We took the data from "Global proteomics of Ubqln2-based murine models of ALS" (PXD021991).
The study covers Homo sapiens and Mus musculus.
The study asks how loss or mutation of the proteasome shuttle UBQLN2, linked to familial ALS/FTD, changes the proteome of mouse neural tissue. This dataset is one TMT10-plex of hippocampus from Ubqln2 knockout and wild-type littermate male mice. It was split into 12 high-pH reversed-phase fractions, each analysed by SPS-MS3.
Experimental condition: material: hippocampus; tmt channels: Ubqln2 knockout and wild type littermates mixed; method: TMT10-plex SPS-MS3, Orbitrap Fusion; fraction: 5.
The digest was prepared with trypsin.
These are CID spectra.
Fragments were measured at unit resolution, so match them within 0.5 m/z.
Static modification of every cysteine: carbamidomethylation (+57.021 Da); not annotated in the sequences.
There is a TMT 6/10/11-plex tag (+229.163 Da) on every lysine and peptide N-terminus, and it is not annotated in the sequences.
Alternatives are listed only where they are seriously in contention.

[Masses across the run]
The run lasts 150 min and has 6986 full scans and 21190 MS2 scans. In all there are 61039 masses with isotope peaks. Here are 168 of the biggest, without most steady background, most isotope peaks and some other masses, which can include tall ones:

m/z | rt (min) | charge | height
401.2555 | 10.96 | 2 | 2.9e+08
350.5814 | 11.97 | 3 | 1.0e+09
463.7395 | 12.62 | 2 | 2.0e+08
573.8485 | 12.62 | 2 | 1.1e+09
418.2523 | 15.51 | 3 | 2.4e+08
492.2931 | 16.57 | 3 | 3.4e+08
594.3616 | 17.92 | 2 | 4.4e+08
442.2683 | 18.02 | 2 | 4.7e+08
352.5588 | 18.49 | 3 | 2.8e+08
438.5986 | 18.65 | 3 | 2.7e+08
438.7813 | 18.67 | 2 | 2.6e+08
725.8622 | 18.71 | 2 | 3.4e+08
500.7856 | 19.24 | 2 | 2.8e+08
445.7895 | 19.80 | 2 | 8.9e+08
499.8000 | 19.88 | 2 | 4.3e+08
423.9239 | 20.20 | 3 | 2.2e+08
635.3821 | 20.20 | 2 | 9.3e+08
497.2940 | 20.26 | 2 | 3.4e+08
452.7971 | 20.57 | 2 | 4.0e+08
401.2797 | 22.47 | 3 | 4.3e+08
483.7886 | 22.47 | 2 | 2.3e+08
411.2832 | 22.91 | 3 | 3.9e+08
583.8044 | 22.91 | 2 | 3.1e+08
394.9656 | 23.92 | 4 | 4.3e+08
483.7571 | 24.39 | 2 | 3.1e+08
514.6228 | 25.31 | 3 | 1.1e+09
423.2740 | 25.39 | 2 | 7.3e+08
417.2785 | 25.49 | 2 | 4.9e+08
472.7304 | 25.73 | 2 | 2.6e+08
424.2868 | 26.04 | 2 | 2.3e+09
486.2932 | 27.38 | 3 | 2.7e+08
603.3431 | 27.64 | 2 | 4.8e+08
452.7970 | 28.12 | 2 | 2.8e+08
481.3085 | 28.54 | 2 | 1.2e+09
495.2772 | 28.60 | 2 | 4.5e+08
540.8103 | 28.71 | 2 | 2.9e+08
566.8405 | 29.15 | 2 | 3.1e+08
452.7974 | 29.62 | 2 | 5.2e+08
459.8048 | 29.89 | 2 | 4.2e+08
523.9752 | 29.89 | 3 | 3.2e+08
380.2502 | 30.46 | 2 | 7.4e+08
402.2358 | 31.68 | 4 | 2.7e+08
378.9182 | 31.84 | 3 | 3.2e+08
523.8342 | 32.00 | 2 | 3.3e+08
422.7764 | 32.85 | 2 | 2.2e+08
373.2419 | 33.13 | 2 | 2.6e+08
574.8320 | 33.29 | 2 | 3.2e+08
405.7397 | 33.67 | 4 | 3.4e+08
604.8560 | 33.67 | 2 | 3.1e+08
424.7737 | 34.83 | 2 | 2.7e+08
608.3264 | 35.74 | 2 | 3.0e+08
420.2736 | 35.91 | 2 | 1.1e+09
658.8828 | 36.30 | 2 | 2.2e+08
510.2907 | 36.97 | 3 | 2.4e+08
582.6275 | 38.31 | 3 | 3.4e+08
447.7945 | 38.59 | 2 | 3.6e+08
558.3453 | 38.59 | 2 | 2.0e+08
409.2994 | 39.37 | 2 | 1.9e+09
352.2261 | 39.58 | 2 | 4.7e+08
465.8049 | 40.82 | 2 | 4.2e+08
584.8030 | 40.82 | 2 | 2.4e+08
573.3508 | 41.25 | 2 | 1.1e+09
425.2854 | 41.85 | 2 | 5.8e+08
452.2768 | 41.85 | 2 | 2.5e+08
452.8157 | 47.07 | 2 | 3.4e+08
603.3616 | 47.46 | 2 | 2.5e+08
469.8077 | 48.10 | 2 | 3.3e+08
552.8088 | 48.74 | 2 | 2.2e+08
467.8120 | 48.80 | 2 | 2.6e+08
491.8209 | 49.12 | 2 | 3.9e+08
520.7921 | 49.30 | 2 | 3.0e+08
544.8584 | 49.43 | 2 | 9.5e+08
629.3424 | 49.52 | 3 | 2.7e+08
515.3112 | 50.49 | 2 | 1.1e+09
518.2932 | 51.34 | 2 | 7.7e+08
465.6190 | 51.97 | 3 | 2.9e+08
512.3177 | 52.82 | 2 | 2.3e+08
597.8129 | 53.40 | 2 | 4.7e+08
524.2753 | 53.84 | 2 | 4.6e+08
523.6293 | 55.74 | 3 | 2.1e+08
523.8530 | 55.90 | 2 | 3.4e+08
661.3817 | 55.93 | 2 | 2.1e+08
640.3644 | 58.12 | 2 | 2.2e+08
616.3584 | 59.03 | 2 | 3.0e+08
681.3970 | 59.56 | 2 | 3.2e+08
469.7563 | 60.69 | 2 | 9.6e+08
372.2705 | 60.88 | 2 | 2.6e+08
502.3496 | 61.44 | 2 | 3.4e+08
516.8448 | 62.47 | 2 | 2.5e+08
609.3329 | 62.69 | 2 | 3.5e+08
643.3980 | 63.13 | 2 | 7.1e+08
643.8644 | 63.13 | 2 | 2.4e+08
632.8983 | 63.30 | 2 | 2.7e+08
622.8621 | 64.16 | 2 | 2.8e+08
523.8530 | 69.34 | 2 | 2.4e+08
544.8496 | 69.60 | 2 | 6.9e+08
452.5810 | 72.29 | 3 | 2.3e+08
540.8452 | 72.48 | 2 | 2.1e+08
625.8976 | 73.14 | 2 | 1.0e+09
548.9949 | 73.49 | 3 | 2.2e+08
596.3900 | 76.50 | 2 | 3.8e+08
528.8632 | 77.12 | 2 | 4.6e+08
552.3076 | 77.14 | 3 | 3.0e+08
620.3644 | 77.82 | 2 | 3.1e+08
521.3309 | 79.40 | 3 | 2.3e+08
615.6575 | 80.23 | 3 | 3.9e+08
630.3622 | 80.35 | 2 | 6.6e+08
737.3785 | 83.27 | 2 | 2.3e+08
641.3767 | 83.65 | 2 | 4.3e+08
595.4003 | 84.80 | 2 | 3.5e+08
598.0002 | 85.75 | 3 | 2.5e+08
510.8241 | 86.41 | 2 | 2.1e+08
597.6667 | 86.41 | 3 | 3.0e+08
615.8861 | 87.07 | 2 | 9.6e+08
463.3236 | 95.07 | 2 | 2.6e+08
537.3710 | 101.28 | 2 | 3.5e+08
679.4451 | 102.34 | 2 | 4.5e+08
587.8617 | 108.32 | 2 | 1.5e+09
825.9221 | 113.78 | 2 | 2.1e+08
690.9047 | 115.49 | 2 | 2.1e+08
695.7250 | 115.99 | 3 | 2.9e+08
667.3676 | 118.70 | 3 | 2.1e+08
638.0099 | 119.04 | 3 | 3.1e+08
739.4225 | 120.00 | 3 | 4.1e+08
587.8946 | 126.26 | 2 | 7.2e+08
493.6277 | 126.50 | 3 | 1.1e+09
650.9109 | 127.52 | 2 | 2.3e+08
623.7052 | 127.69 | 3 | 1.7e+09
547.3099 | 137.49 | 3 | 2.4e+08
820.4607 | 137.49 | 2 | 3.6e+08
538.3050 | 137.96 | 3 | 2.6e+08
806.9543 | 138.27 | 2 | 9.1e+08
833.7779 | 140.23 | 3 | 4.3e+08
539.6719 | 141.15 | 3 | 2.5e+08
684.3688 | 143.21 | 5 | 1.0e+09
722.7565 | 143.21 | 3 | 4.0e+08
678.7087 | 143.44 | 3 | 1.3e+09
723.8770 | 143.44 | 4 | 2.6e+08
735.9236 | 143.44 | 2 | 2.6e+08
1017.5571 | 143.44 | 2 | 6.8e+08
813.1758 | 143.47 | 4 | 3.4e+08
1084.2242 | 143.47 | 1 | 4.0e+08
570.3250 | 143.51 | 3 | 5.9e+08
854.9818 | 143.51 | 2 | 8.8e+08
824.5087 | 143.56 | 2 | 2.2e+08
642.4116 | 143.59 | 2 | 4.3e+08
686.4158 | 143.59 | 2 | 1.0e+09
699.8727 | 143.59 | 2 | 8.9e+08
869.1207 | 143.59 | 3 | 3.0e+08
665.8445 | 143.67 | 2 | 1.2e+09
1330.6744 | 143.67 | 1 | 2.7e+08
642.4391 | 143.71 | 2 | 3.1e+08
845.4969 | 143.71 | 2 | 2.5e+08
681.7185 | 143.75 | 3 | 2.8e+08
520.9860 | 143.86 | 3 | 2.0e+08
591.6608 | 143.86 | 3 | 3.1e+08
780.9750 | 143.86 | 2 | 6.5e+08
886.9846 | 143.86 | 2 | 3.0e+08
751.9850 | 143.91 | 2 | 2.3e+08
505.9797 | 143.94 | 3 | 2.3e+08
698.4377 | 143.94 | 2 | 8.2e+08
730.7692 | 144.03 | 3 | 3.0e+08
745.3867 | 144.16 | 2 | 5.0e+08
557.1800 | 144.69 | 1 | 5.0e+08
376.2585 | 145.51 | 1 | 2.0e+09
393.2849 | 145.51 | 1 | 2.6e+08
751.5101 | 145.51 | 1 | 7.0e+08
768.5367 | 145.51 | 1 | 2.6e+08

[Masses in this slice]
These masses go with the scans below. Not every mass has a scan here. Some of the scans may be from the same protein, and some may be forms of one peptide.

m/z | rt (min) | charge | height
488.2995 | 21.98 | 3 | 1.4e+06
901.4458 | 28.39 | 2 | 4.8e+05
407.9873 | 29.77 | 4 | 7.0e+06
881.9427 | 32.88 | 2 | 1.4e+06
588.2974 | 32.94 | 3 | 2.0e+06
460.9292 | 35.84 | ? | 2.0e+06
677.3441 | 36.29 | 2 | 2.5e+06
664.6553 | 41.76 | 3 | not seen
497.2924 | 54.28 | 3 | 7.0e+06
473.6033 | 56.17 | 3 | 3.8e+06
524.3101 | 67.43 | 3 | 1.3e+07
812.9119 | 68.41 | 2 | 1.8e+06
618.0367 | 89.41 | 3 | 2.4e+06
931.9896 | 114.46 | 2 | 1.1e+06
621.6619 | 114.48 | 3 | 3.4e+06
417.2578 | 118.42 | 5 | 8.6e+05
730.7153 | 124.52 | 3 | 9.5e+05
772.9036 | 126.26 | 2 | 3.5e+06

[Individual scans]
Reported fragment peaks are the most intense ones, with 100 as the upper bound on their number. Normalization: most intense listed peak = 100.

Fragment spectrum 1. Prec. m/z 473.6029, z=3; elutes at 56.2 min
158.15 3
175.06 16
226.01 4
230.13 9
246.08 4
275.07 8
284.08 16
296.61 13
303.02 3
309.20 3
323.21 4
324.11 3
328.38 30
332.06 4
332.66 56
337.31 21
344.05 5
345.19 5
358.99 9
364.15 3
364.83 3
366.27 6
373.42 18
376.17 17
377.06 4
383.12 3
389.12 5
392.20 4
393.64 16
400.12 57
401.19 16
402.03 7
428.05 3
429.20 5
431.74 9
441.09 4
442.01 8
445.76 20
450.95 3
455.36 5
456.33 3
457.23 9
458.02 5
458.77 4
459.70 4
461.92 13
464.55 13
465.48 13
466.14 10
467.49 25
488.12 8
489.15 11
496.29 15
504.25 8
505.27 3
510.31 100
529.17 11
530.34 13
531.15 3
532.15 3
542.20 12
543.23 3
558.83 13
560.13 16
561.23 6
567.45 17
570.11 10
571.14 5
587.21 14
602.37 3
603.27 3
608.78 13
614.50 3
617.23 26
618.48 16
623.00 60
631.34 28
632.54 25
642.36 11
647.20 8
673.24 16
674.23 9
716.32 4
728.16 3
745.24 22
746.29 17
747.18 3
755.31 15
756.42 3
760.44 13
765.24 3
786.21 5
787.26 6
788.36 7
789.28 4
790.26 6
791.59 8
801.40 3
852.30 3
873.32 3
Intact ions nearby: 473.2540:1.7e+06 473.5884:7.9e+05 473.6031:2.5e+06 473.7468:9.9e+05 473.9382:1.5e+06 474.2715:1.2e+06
Candidate peptides:
1. YRDILEPQR | 99%
Peak identities: {"175.06": "y1", "303.02": "y2", "332.66": "b3(2+)", "400.12": "y3", "401.19": "y3+i", "445.76": "b5(2+)", "510.31": "b6(2+)", "529.17": "y4", "558.83": "b7(2+)", "623.00": "b8(2+)", "642.36": "y5", "647.20": "b3-NH3", "755.31": "y6", "756.42": "y6+i"}

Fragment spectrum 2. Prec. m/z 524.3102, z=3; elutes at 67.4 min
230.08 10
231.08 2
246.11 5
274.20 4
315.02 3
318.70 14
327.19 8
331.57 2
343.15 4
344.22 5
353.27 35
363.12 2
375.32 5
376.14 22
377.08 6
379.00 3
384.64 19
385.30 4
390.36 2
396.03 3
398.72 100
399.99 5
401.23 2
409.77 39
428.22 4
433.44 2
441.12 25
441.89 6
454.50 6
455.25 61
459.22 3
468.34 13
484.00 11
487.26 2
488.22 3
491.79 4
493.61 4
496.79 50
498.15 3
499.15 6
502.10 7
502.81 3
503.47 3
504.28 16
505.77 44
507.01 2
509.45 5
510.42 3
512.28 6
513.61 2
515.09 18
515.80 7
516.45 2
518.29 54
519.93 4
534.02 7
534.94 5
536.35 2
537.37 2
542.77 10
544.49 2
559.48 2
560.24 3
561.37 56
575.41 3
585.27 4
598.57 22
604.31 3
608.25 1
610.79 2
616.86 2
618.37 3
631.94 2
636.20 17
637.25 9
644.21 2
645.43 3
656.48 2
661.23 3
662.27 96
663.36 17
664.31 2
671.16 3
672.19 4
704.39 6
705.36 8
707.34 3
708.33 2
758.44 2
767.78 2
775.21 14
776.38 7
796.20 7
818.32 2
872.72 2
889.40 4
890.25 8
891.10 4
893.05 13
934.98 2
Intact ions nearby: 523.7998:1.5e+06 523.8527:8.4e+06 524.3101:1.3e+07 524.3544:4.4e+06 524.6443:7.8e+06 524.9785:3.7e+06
Candidate peptides:
1. LGVHCITGQK | 99%
Peak identities: {"318.70": "b4(2+)", "343.15": "b1", "376.14": "y1", "377.08": "y1+i", "398.72": "b5(2+)", "455.25": "b6(2+)", "468.34": "y6(2+)", "496.79": "b7-H2O(2+)", "499.15": "b3", "504.28": "y2", "505.77": "b7(2+)", "518.29": "precursor-H2O(3+)", "561.37": "y3", "598.57": "b9(2+)", "636.20": "b4", "637.25": "b4+i", "662.27": "y4", "663.36": "y4+i", "775.21": "y5", "776.38": "y5+i"}

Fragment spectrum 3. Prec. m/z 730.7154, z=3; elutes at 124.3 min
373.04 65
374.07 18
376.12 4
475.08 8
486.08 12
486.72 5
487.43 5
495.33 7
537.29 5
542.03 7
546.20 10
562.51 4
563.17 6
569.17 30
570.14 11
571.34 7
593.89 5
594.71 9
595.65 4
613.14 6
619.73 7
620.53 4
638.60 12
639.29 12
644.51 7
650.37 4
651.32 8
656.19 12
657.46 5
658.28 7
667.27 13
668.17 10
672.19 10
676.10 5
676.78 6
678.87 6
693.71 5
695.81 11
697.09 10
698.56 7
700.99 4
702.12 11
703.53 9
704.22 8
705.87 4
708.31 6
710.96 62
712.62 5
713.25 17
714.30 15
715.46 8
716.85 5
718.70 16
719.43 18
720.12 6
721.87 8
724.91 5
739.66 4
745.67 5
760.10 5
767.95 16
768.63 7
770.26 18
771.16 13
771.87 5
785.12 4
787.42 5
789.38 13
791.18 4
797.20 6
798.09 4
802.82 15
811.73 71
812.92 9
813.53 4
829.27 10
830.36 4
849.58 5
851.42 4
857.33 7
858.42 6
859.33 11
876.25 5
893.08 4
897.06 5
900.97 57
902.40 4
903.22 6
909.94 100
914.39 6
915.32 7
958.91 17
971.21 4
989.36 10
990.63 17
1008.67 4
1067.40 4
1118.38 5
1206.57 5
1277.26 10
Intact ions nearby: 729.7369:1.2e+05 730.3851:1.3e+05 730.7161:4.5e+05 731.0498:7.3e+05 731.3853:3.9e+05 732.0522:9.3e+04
Candidate peptides:
1. SMEVLSITDAGSGGSPVPTR | 99%
Peak identities: {"373.04": "y3", "374.07": "y3+i", "569.17": "y5", "570.14": "y5+i", "638.60": "b10(2+)", "656.19": "y6", "667.27": "b11(2+)", "710.96": "b12(2+)", "713.25": "y7", "767.95": "b14(2+)", "770.26": "y8", "789.38": "b5", "811.73": "b15(2+)", "857.33": "y9", "876.25": "b6", "909.94": "b17(2+)", "914.39": "y10", "989.36": "b7"}

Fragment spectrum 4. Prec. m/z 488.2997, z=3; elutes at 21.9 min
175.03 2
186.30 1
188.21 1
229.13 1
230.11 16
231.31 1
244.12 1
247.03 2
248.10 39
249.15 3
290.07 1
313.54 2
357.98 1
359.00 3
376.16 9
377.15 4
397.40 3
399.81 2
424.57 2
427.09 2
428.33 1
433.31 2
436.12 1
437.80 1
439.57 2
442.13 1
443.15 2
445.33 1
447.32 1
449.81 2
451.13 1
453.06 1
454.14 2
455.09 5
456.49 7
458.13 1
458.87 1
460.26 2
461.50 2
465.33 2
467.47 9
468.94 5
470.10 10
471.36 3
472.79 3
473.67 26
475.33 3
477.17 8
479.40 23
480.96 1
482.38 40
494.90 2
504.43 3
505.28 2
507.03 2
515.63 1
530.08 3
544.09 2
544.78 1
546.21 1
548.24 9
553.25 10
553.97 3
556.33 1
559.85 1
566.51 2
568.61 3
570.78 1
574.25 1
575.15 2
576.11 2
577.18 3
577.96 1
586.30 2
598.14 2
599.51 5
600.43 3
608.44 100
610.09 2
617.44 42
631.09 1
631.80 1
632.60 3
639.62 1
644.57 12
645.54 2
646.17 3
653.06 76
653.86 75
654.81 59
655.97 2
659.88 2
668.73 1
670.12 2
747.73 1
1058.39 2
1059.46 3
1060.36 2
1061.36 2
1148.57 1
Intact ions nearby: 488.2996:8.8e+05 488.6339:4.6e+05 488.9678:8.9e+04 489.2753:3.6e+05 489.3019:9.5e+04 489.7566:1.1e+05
Candidate peptides: no reliable match

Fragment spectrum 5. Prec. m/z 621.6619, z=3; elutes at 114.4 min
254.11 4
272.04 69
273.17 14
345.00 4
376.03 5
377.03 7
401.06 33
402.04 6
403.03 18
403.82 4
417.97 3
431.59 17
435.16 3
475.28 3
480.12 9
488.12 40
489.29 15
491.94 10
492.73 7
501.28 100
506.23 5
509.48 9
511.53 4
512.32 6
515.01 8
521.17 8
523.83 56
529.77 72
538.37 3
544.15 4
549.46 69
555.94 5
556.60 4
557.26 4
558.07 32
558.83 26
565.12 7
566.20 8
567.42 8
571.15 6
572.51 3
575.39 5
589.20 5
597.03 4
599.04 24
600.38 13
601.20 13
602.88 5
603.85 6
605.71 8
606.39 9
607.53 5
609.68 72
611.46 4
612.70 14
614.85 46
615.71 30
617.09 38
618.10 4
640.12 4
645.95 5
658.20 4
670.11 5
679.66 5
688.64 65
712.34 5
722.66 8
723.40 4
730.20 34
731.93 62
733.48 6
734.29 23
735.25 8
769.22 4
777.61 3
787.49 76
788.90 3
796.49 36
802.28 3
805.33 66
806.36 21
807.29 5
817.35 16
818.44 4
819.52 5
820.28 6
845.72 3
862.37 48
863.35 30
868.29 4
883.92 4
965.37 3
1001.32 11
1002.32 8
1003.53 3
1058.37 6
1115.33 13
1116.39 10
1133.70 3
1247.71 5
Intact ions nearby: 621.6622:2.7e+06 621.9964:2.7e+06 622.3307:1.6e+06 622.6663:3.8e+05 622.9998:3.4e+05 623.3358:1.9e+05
Candidate peptides:
1. LYDLAGPSSIESEPR | 99%
Peak identities: {"272.04": "y2", "401.06": "y3", "402.04": "y3+i", "431.59": "b6(2+)", "480.12": "b7(2+)", "488.12": "y4", "489.29": "y4+i", "501.28": "y9(2+)", "506.23": "b2", "521.17": "y10-NH3(2+) or y10-H2O(2+)", "523.83": "b8(2+)", "529.77": "y10(2+)", "565.12": "y11(2+)", "612.70": "y12-H2O(2+)", "617.09": "y5", "618.10": "y5+i", "688.64": "b11(2+)", "730.20": "y6", "731.93": "b12(2+)", "734.29": "b4", "735.25": "b4+i", "787.49": "b13-H2O(2+)", "796.49": "b13(2+)", "805.33": "b5", "806.36": "b5+i", "817.35": "y7", "818.44": "y7+i", "862.37": "b6", "863.35": "b6+i", "1001.32": "y9", "1002.32": "y9+i", "1058.37": "y10"}

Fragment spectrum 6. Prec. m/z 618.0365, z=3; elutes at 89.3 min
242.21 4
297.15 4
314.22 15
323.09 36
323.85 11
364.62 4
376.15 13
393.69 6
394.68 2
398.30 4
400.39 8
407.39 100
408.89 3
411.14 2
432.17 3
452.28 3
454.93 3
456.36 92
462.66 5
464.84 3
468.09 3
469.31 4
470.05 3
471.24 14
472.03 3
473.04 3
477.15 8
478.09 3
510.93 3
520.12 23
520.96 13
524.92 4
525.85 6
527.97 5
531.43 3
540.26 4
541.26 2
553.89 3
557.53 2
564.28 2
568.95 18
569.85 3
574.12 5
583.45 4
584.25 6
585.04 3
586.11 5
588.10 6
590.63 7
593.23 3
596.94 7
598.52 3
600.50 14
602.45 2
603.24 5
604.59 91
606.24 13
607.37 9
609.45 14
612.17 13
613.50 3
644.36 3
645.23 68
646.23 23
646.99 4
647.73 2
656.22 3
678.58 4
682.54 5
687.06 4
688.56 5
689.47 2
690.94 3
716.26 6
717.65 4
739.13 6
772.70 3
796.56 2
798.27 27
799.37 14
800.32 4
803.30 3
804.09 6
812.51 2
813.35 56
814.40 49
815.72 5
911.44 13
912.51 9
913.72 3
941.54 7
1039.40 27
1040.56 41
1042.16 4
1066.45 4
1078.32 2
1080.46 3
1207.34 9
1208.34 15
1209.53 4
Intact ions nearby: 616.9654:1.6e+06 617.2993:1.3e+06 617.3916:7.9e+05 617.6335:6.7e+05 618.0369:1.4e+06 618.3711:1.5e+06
Candidate peptides:
1. AEASPIIQPAPATK | 99%
Peak identities: {"323.09": "y4(2+)", "376.15": "y1", "407.39": "y6(2+)", "456.36": "b7(2+)", "471.24": "y7(2+)", "477.15": "y2", "478.09": "y2+i", "520.12": "b8(2+)", "568.95": "b9(2+)", "584.25": "y9(2+)", "588.10": "b4", "604.59": "b10(2+)", "612.17": "precursor-H2O(3+)", "645.23": "y4", "646.23": "y4+i", "716.26": "y5", "798.27": "b6", "799.37": "b6+i", "813.35": "y6", "911.44": "b7", "912.51": "b7+i", "1039.40": "b8"}

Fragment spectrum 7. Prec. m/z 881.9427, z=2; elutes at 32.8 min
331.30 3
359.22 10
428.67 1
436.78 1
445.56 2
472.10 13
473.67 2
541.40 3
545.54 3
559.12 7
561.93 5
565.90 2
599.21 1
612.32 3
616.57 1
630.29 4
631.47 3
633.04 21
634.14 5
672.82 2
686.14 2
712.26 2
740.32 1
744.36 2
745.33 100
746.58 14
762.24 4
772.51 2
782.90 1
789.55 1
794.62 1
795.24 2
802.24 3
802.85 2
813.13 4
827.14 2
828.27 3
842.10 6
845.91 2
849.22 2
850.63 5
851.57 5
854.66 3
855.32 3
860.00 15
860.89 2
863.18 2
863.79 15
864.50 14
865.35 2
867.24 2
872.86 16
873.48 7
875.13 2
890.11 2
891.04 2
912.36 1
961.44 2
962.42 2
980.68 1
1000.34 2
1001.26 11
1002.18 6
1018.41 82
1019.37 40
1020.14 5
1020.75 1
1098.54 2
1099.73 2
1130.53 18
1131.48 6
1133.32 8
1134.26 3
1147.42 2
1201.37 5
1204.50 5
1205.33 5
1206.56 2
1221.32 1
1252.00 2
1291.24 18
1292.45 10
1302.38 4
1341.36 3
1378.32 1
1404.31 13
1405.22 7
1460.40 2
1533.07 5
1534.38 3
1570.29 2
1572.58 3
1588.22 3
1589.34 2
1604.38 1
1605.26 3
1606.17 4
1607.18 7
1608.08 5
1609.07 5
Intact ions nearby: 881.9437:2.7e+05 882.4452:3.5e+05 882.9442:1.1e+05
Candidate peptides:
1. ELSADGAQEATGTQR | 99%
Peak identities: {"359.22": "b1", "472.10": "b2", "559.12": "b3", "561.93": "y5", "612.32": "b4-H2O", "630.29": "b4", "633.04": "y6", "634.14": "y6+i", "745.33": "b5", "762.24": "y7", "802.24": "b6", "855.32": "b7-H2O", "872.86": "precursor-H2O(2+)", "961.44": "y9", "1000.34": "y10-H2O", "1001.26": "b8", "1002.18": "b8+i", "1018.41": "y10", "1019.37": "y10+i", "1130.53": "b9", "1131.48": "b9+i", "1133.32": "y11", "1134.26": "y11+i", "1201.37": "b10", "1204.50": "y12", "1291.24": "y13", "1302.38": "b11", "1341.36": "b12-H2O", "1404.31": "y14", "1405.22": "y14+i"}

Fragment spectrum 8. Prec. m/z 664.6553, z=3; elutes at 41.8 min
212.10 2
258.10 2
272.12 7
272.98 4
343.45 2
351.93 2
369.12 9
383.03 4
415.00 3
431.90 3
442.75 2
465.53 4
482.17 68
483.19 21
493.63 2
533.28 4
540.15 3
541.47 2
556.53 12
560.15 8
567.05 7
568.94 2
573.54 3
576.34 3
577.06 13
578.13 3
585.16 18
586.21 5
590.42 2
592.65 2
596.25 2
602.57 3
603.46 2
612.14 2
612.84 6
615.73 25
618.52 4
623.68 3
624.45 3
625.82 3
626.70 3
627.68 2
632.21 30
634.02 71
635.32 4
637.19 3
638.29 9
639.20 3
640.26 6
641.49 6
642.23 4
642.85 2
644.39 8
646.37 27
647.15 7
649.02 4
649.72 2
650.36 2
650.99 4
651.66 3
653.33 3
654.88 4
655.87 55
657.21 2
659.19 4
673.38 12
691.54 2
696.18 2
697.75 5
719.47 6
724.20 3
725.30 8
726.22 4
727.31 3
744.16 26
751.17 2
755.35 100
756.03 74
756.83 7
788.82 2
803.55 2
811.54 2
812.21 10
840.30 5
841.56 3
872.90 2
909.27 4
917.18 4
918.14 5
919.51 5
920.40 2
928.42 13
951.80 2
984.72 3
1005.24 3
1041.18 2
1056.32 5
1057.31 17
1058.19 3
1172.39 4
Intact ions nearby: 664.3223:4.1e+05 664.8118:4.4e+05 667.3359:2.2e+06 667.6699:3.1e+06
Candidate peptides:
1. ERYPSCEDQDLPPR via the M+1 peak | 99%
Peak identities: {"272.12": "y2", "369.12": "y3", "482.17": "y4", "483.19": "y4+i", "556.53": "y9-H2O(2+) or y9-NH3(2+)", "634.02": "b8(2+)", "650.36": "a3", "725.30": "y6", "726.22": "y6+i", "755.35": "b10(2+)", "812.21": "b11(2+)", "840.30": "y7"}

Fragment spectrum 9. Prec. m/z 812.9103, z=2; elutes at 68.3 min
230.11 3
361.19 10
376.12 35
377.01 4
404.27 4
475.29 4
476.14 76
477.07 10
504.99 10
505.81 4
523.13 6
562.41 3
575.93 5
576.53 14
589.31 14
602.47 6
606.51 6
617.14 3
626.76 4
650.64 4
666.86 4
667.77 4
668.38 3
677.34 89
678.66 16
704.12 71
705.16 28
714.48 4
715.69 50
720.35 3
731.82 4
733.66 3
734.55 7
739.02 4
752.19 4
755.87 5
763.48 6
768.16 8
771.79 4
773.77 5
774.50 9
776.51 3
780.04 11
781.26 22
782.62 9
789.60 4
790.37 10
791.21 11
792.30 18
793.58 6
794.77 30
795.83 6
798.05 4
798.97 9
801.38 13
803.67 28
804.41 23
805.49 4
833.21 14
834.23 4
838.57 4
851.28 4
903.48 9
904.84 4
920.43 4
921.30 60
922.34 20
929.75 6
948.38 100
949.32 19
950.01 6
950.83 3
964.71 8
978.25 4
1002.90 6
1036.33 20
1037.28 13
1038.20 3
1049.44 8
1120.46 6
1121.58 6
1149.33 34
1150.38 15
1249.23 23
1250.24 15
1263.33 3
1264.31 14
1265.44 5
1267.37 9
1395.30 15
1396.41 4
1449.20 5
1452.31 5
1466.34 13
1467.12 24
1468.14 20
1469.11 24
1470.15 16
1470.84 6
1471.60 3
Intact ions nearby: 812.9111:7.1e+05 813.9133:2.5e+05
Candidate peptides:
1. MDLDEDTAEK | 50%
2. MDIDEDTAEK | 50%
I/L variants: identical fragment masses.
Peak identities (first sequence): {"361.19": "b1", "376.12": "y1", "377.01": "y1+i", "476.14": "b2", "477.07": "b2+i", "504.99": "y2", "505.81": "y2+i", "589.31": "b3", "677.34": "y4", "704.12": "b4", "705.16": "b4+i", "792.30": "y5", "803.67": "precursor-H2O(2+)", "833.21": "b5", "834.23": "b5+i", "921.30": "y6", "922.34": "y6+i", "948.38": "b6", "949.32": "b6+i", "1036.33": "y7", "1037.28": "y7+i", "1049.44": "b7", "1120.46": "b8", "1149.33": "y8", "1150.38": "y8+i", "1249.23": "b9", "1250.24": "b9+i", "1264.31": "y9", "1265.44": "y9+i"}

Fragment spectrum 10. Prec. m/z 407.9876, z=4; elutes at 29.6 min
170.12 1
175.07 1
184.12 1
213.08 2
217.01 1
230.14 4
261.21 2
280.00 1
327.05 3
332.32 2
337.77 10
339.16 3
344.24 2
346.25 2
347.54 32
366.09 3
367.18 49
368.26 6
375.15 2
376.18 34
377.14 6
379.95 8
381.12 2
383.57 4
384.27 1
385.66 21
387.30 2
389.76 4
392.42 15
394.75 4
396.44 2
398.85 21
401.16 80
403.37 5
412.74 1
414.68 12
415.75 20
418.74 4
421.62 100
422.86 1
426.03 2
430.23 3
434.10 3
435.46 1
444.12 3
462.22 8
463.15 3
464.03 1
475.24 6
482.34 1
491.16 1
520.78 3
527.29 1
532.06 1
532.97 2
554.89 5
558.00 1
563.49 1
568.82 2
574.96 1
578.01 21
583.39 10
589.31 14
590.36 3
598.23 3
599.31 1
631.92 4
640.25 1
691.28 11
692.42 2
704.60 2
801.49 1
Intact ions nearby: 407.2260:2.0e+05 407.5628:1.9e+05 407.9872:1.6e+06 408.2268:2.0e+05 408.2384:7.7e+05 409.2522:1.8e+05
Candidate peptides:
1. HPGGLHPDNVK | 99%
Peak identities: {"339.16": "a1", "347.54": "b8(3+)", "367.18": "b1", "368.26": "b1+i", "376.18": "y1", "377.14": "y1+i", "385.66": "b9(3+)", "401.16": "y5(2+)", "414.68": "b6(2+)", "421.62": "y10(3+)", "475.24": "y2", "520.78": "b8(2+)", "554.89": "y8(2+)", "578.01": "b9(2+)", "583.39": "y9(2+)", "589.31": "y3", "590.36": "y3+i", "631.92": "y10(2+)", "691.28": "b5", "692.42": "b5+i"}

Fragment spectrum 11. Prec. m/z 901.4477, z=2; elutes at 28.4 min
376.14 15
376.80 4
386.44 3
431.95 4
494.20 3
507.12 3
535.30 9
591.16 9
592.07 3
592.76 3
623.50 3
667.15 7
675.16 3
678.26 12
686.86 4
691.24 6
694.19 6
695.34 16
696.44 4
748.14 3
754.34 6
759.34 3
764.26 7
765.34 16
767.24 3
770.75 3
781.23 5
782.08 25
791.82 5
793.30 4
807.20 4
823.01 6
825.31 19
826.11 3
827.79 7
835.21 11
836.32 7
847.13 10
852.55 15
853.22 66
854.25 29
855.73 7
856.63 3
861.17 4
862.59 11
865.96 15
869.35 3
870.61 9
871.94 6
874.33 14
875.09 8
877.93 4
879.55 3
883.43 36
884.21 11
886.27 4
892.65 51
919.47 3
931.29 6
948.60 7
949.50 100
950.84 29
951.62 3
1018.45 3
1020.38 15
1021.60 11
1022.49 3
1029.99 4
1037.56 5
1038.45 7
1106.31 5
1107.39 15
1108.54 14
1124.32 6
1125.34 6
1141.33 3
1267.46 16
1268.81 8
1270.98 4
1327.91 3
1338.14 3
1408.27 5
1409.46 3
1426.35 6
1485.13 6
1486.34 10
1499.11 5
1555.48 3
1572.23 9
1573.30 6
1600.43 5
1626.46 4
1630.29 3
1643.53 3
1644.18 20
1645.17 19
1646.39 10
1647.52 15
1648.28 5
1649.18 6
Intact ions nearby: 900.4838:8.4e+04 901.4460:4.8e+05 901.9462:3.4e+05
Candidate peptides:
1. SSMCSAPSSSGSAK | 99%
Peak identities: {"376.14": "y1 or a2", "507.12": "a3", "535.30": "b3", "591.16": "y4", "592.07": "y4+i", "667.15": "a4", "678.26": "y5", "695.34": "b4", "696.44": "b4+i", "754.34": "a5", "764.26": "b5-H2O", "765.34": "y6", "782.08": "b5", "825.31": "a6", "835.21": "b6-H2O", "836.32": "b6-H2O+i", "852.55": "y7", "853.22": "b6", "854.25": "b6+i", "892.65": "precursor-H2O(2+)", "931.29": "y8-H2O", "949.50": "y8", "1020.38": "y9", "1106.31": "b9-H2O", "1107.39": "y10", "1124.32": "b9", "1267.46": "y11", "1426.35": "b13"}

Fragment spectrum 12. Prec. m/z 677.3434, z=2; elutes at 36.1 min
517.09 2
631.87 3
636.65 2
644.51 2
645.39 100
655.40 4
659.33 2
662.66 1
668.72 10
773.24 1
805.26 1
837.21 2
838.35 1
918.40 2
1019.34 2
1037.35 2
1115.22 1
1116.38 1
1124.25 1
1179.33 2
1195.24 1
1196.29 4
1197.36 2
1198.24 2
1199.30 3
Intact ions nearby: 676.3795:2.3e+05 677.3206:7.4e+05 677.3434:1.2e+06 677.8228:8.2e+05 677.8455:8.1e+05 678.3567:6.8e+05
Candidate peptides:
1. STVQCLTCR | 99%
Peak identities: {"517.09": "b3", "645.39": "b4"}

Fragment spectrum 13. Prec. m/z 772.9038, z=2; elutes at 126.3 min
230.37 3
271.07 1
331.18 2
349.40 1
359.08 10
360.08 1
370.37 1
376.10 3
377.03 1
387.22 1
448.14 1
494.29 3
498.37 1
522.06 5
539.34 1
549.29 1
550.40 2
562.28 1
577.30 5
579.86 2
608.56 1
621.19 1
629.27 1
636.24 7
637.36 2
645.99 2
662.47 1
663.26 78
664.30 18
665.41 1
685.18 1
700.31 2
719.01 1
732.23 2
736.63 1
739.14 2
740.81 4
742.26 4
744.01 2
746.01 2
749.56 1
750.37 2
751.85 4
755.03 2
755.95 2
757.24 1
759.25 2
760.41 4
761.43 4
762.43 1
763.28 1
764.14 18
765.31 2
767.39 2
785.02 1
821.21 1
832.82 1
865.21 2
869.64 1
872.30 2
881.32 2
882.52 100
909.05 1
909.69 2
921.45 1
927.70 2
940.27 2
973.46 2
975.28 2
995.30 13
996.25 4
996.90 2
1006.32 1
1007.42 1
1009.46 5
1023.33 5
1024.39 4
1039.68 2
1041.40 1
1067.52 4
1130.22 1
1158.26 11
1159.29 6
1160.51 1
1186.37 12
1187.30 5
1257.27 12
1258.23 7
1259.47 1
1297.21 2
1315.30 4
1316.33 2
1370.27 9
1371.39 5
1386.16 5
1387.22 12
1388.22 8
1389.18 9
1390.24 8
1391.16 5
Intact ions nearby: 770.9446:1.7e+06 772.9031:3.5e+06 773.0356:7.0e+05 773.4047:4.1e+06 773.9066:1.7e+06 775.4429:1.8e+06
Candidate peptides:
1. EYNMDLYVLR | 99%
Peak identities: {"331.18": "a1", "359.08": "b1", "360.08": "b1+i", "522.06": "b2", "636.24": "b3", "637.36": "b3+i", "663.26": "y5", "664.30": "y5+i", "739.14": "a4", "995.30": "b6", "996.25": "b6+i", "1023.33": "y8", "1024.39": "y8+i", "1158.26": "b7", "1159.29": "b7+i", "1186.37": "y9", "1187.30": "y9+i", "1257.27": "b8", "1258.23": "b8+i"}

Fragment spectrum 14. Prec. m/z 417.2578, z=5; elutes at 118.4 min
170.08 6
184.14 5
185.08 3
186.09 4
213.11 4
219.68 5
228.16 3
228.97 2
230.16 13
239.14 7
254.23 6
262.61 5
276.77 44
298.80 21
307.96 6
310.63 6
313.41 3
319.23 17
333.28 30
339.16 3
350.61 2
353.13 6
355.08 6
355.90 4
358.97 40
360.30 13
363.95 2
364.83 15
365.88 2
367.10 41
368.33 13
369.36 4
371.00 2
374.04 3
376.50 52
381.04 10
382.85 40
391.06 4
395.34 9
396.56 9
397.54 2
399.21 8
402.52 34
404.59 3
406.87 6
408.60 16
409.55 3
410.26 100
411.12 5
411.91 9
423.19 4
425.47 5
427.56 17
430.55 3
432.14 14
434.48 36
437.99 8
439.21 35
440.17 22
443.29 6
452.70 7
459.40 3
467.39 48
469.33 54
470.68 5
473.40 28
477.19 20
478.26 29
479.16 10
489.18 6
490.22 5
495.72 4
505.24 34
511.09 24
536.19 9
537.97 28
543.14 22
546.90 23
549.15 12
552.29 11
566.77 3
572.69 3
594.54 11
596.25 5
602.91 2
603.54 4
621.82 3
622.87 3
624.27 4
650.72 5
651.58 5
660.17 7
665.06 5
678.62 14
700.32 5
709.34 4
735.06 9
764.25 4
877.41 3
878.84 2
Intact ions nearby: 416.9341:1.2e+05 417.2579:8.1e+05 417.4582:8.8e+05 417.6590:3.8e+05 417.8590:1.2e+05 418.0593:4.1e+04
Candidate peptides:
1. HANIVLLHDIIHTK | 99%
Peak identities: {"276.77": "b3(2+)", "333.28": "b4(2+)", "339.16": "a1", "367.10": "b1", "376.50": "b8(3+) or y1", "382.85": "b5(2+)", "402.52": "y8(3+)", "410.26": "a2", "437.99": "b2", "439.21": "b6(2+)", "473.40": "y10(3+)", "477.19": "y2", "478.26": "y6(2+)", "511.09": "y11(3+)", "536.19": "b12(3+)", "546.90": "y7(2+)", "549.15": "y12(3+)", "552.29": "b3", "678.62": "b10(2+)", "735.06": "b11(2+)", "764.25": "b5", "877.41": "b6"}

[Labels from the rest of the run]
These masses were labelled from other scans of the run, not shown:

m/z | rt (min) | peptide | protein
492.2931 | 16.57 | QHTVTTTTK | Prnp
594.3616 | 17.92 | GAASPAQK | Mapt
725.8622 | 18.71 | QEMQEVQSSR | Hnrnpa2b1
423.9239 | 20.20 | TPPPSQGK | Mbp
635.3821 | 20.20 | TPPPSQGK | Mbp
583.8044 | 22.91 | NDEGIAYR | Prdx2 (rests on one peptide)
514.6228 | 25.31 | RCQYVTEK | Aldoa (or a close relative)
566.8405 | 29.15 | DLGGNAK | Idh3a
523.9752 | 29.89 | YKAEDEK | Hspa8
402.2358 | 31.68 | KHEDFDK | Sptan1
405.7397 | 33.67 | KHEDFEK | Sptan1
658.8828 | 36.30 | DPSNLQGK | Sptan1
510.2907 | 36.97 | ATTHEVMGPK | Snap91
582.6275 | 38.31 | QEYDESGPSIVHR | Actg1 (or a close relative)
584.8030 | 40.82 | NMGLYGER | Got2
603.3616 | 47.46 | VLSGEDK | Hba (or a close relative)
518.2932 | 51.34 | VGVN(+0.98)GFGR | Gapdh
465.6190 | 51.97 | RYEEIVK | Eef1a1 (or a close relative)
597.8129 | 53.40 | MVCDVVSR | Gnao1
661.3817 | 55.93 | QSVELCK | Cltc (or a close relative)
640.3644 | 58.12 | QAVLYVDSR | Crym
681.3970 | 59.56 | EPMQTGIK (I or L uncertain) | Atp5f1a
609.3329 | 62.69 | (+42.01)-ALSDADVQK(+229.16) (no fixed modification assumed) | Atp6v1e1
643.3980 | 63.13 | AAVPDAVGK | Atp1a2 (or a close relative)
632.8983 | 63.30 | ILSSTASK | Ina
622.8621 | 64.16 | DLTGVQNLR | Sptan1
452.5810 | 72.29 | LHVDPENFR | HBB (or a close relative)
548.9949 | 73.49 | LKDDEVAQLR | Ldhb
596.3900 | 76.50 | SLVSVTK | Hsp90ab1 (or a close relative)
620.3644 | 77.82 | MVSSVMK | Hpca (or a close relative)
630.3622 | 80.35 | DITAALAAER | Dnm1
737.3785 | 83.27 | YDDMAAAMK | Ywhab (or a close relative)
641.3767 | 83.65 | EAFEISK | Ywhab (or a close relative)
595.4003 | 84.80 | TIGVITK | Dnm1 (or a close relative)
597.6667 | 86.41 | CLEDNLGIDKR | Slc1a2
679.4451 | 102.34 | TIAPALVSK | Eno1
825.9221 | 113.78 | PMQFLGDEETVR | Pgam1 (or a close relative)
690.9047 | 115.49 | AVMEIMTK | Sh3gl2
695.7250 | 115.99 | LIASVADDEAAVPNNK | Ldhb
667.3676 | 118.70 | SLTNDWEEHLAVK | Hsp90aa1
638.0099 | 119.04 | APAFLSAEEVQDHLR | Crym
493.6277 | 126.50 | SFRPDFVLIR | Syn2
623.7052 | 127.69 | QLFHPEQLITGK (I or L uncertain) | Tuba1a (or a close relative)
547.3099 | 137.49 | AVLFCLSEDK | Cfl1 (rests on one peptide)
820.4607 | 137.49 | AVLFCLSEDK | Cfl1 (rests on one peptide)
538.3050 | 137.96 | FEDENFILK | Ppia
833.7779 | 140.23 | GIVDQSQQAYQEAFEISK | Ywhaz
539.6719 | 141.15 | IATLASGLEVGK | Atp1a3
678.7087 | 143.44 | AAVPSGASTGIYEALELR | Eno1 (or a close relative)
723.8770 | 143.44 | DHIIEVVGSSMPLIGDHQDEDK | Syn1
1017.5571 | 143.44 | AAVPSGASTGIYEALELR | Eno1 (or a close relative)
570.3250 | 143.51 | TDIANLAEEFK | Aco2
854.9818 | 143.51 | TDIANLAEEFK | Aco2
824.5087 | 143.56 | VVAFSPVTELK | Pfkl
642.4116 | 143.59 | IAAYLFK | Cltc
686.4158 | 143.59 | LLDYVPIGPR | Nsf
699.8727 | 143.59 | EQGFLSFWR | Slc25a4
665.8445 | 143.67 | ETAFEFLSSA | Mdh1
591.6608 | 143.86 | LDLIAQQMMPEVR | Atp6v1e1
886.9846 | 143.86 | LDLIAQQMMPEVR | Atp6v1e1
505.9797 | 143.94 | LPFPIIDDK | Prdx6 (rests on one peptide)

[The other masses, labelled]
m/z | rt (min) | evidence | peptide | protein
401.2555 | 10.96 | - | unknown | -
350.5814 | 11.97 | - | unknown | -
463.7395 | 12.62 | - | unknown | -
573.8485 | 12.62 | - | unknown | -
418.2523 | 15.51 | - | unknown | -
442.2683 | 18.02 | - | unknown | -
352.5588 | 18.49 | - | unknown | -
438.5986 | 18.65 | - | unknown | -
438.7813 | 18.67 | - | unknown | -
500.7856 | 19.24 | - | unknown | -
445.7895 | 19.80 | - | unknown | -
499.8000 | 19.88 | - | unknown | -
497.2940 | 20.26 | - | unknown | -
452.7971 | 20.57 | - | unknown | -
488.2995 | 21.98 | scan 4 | unknown | -
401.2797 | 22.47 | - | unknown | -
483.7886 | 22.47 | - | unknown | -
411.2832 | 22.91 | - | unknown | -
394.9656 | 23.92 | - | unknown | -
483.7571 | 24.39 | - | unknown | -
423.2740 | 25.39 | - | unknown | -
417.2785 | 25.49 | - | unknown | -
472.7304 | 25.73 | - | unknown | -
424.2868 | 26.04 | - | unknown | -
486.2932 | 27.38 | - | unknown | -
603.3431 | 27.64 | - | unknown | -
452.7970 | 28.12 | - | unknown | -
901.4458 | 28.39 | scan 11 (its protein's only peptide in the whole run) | SSMCSAPSSSGSAK | Mtss2 (rests on one peptide)
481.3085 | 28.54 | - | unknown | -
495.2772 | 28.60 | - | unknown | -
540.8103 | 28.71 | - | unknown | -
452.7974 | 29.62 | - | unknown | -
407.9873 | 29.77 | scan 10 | HPGGLHPDNVK | Cdk14
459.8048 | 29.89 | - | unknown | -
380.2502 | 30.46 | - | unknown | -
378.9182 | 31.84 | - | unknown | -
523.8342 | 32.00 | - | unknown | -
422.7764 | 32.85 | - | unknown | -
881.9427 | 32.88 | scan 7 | ELSADGAQEATGTQR | Usp8
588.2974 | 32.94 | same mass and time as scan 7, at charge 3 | ELSADGAQEATGTQR | Usp8
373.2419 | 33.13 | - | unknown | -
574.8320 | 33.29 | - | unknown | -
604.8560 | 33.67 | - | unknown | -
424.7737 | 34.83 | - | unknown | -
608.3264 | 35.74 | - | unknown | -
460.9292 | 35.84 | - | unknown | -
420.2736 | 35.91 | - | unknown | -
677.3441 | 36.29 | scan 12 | STVQCLTCR | Usp8
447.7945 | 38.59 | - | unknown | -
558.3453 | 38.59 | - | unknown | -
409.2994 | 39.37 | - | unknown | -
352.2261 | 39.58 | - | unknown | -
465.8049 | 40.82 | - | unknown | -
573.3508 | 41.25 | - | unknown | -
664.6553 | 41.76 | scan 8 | ERYPSCEDQDLPPR via the M+1 peak | Brsk1
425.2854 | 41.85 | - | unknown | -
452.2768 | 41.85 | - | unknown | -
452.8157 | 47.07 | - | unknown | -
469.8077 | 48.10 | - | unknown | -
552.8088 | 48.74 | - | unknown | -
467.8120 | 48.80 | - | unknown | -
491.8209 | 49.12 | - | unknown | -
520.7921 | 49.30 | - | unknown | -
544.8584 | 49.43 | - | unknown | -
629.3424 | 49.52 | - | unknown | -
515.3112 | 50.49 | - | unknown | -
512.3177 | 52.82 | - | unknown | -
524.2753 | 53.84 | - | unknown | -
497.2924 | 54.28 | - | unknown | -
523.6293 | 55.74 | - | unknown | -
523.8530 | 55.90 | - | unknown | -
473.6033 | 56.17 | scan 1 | YRDILEPQR | Nbea
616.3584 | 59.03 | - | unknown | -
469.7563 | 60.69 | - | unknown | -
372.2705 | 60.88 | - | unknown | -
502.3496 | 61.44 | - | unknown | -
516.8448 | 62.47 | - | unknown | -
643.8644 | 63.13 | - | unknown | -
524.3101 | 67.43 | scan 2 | LGVHCITGQK | Brsk1
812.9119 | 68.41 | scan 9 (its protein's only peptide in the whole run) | MDLDEDTAEK (I or L uncertain) | Hsd17b7 (rests on one peptide)
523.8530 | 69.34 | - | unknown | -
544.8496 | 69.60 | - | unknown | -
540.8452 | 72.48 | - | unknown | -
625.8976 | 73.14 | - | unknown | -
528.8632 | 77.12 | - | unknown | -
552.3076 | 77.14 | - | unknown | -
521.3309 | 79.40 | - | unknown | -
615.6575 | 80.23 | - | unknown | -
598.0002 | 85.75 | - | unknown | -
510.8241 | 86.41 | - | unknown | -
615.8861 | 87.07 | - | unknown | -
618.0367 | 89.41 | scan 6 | AEASPIIQPAPATK | Usp8
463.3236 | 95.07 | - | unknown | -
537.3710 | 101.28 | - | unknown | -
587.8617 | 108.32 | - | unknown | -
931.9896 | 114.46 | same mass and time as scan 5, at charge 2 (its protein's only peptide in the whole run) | LYDLAGPSSIESEPR | Arfgef3 (rests on one peptide)
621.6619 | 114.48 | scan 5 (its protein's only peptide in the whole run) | LYDLAGPSSIESEPR | Arfgef3 (rests on one peptide)
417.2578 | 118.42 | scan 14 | HANIVLLHDIIHTK | Cdk14 (or a close relative)
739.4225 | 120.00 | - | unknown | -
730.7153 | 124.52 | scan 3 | SMEVLSITDAGSGGSPVPTR | Brsk1
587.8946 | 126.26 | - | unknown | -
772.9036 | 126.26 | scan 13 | EYNMDLYVLR | Magi1
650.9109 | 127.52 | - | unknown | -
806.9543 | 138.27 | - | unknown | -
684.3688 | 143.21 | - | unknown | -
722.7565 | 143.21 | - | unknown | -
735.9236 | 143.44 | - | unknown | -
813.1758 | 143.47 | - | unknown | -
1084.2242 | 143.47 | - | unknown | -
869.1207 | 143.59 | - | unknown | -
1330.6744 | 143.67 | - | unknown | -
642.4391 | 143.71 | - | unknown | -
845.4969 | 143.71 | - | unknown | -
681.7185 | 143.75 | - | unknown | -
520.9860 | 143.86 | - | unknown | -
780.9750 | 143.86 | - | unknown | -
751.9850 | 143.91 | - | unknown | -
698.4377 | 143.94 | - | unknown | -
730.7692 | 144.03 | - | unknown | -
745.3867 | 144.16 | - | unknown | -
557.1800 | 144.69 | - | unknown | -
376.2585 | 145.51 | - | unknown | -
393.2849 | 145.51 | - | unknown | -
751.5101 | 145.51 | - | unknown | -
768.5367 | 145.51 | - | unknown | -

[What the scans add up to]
- Scans 2, 3 and 8: 3 peptides of Serine/threonine-protein kinase BRSK1 (Brsk1, Q5RJI5). These scans cover residues 50-59, 359-372 and 399-418 of its 778 residues.
- Scans 6, 7 and 12: 3 peptides of Ubiquitin carboxyl-terminal hydrolase 8 (Usp8, Q80U87). These scans cover residues 389-402, 533-547 and 894-902 of its 1080 residues.
- Scans 10 and 14: 2 peptides of Cyclin-dependent kinase 14 (Cdk14, O35495). These scans cover residues 190-203 and 224-234 of its 469 residues. 1 of the peptides could also come from a close relative.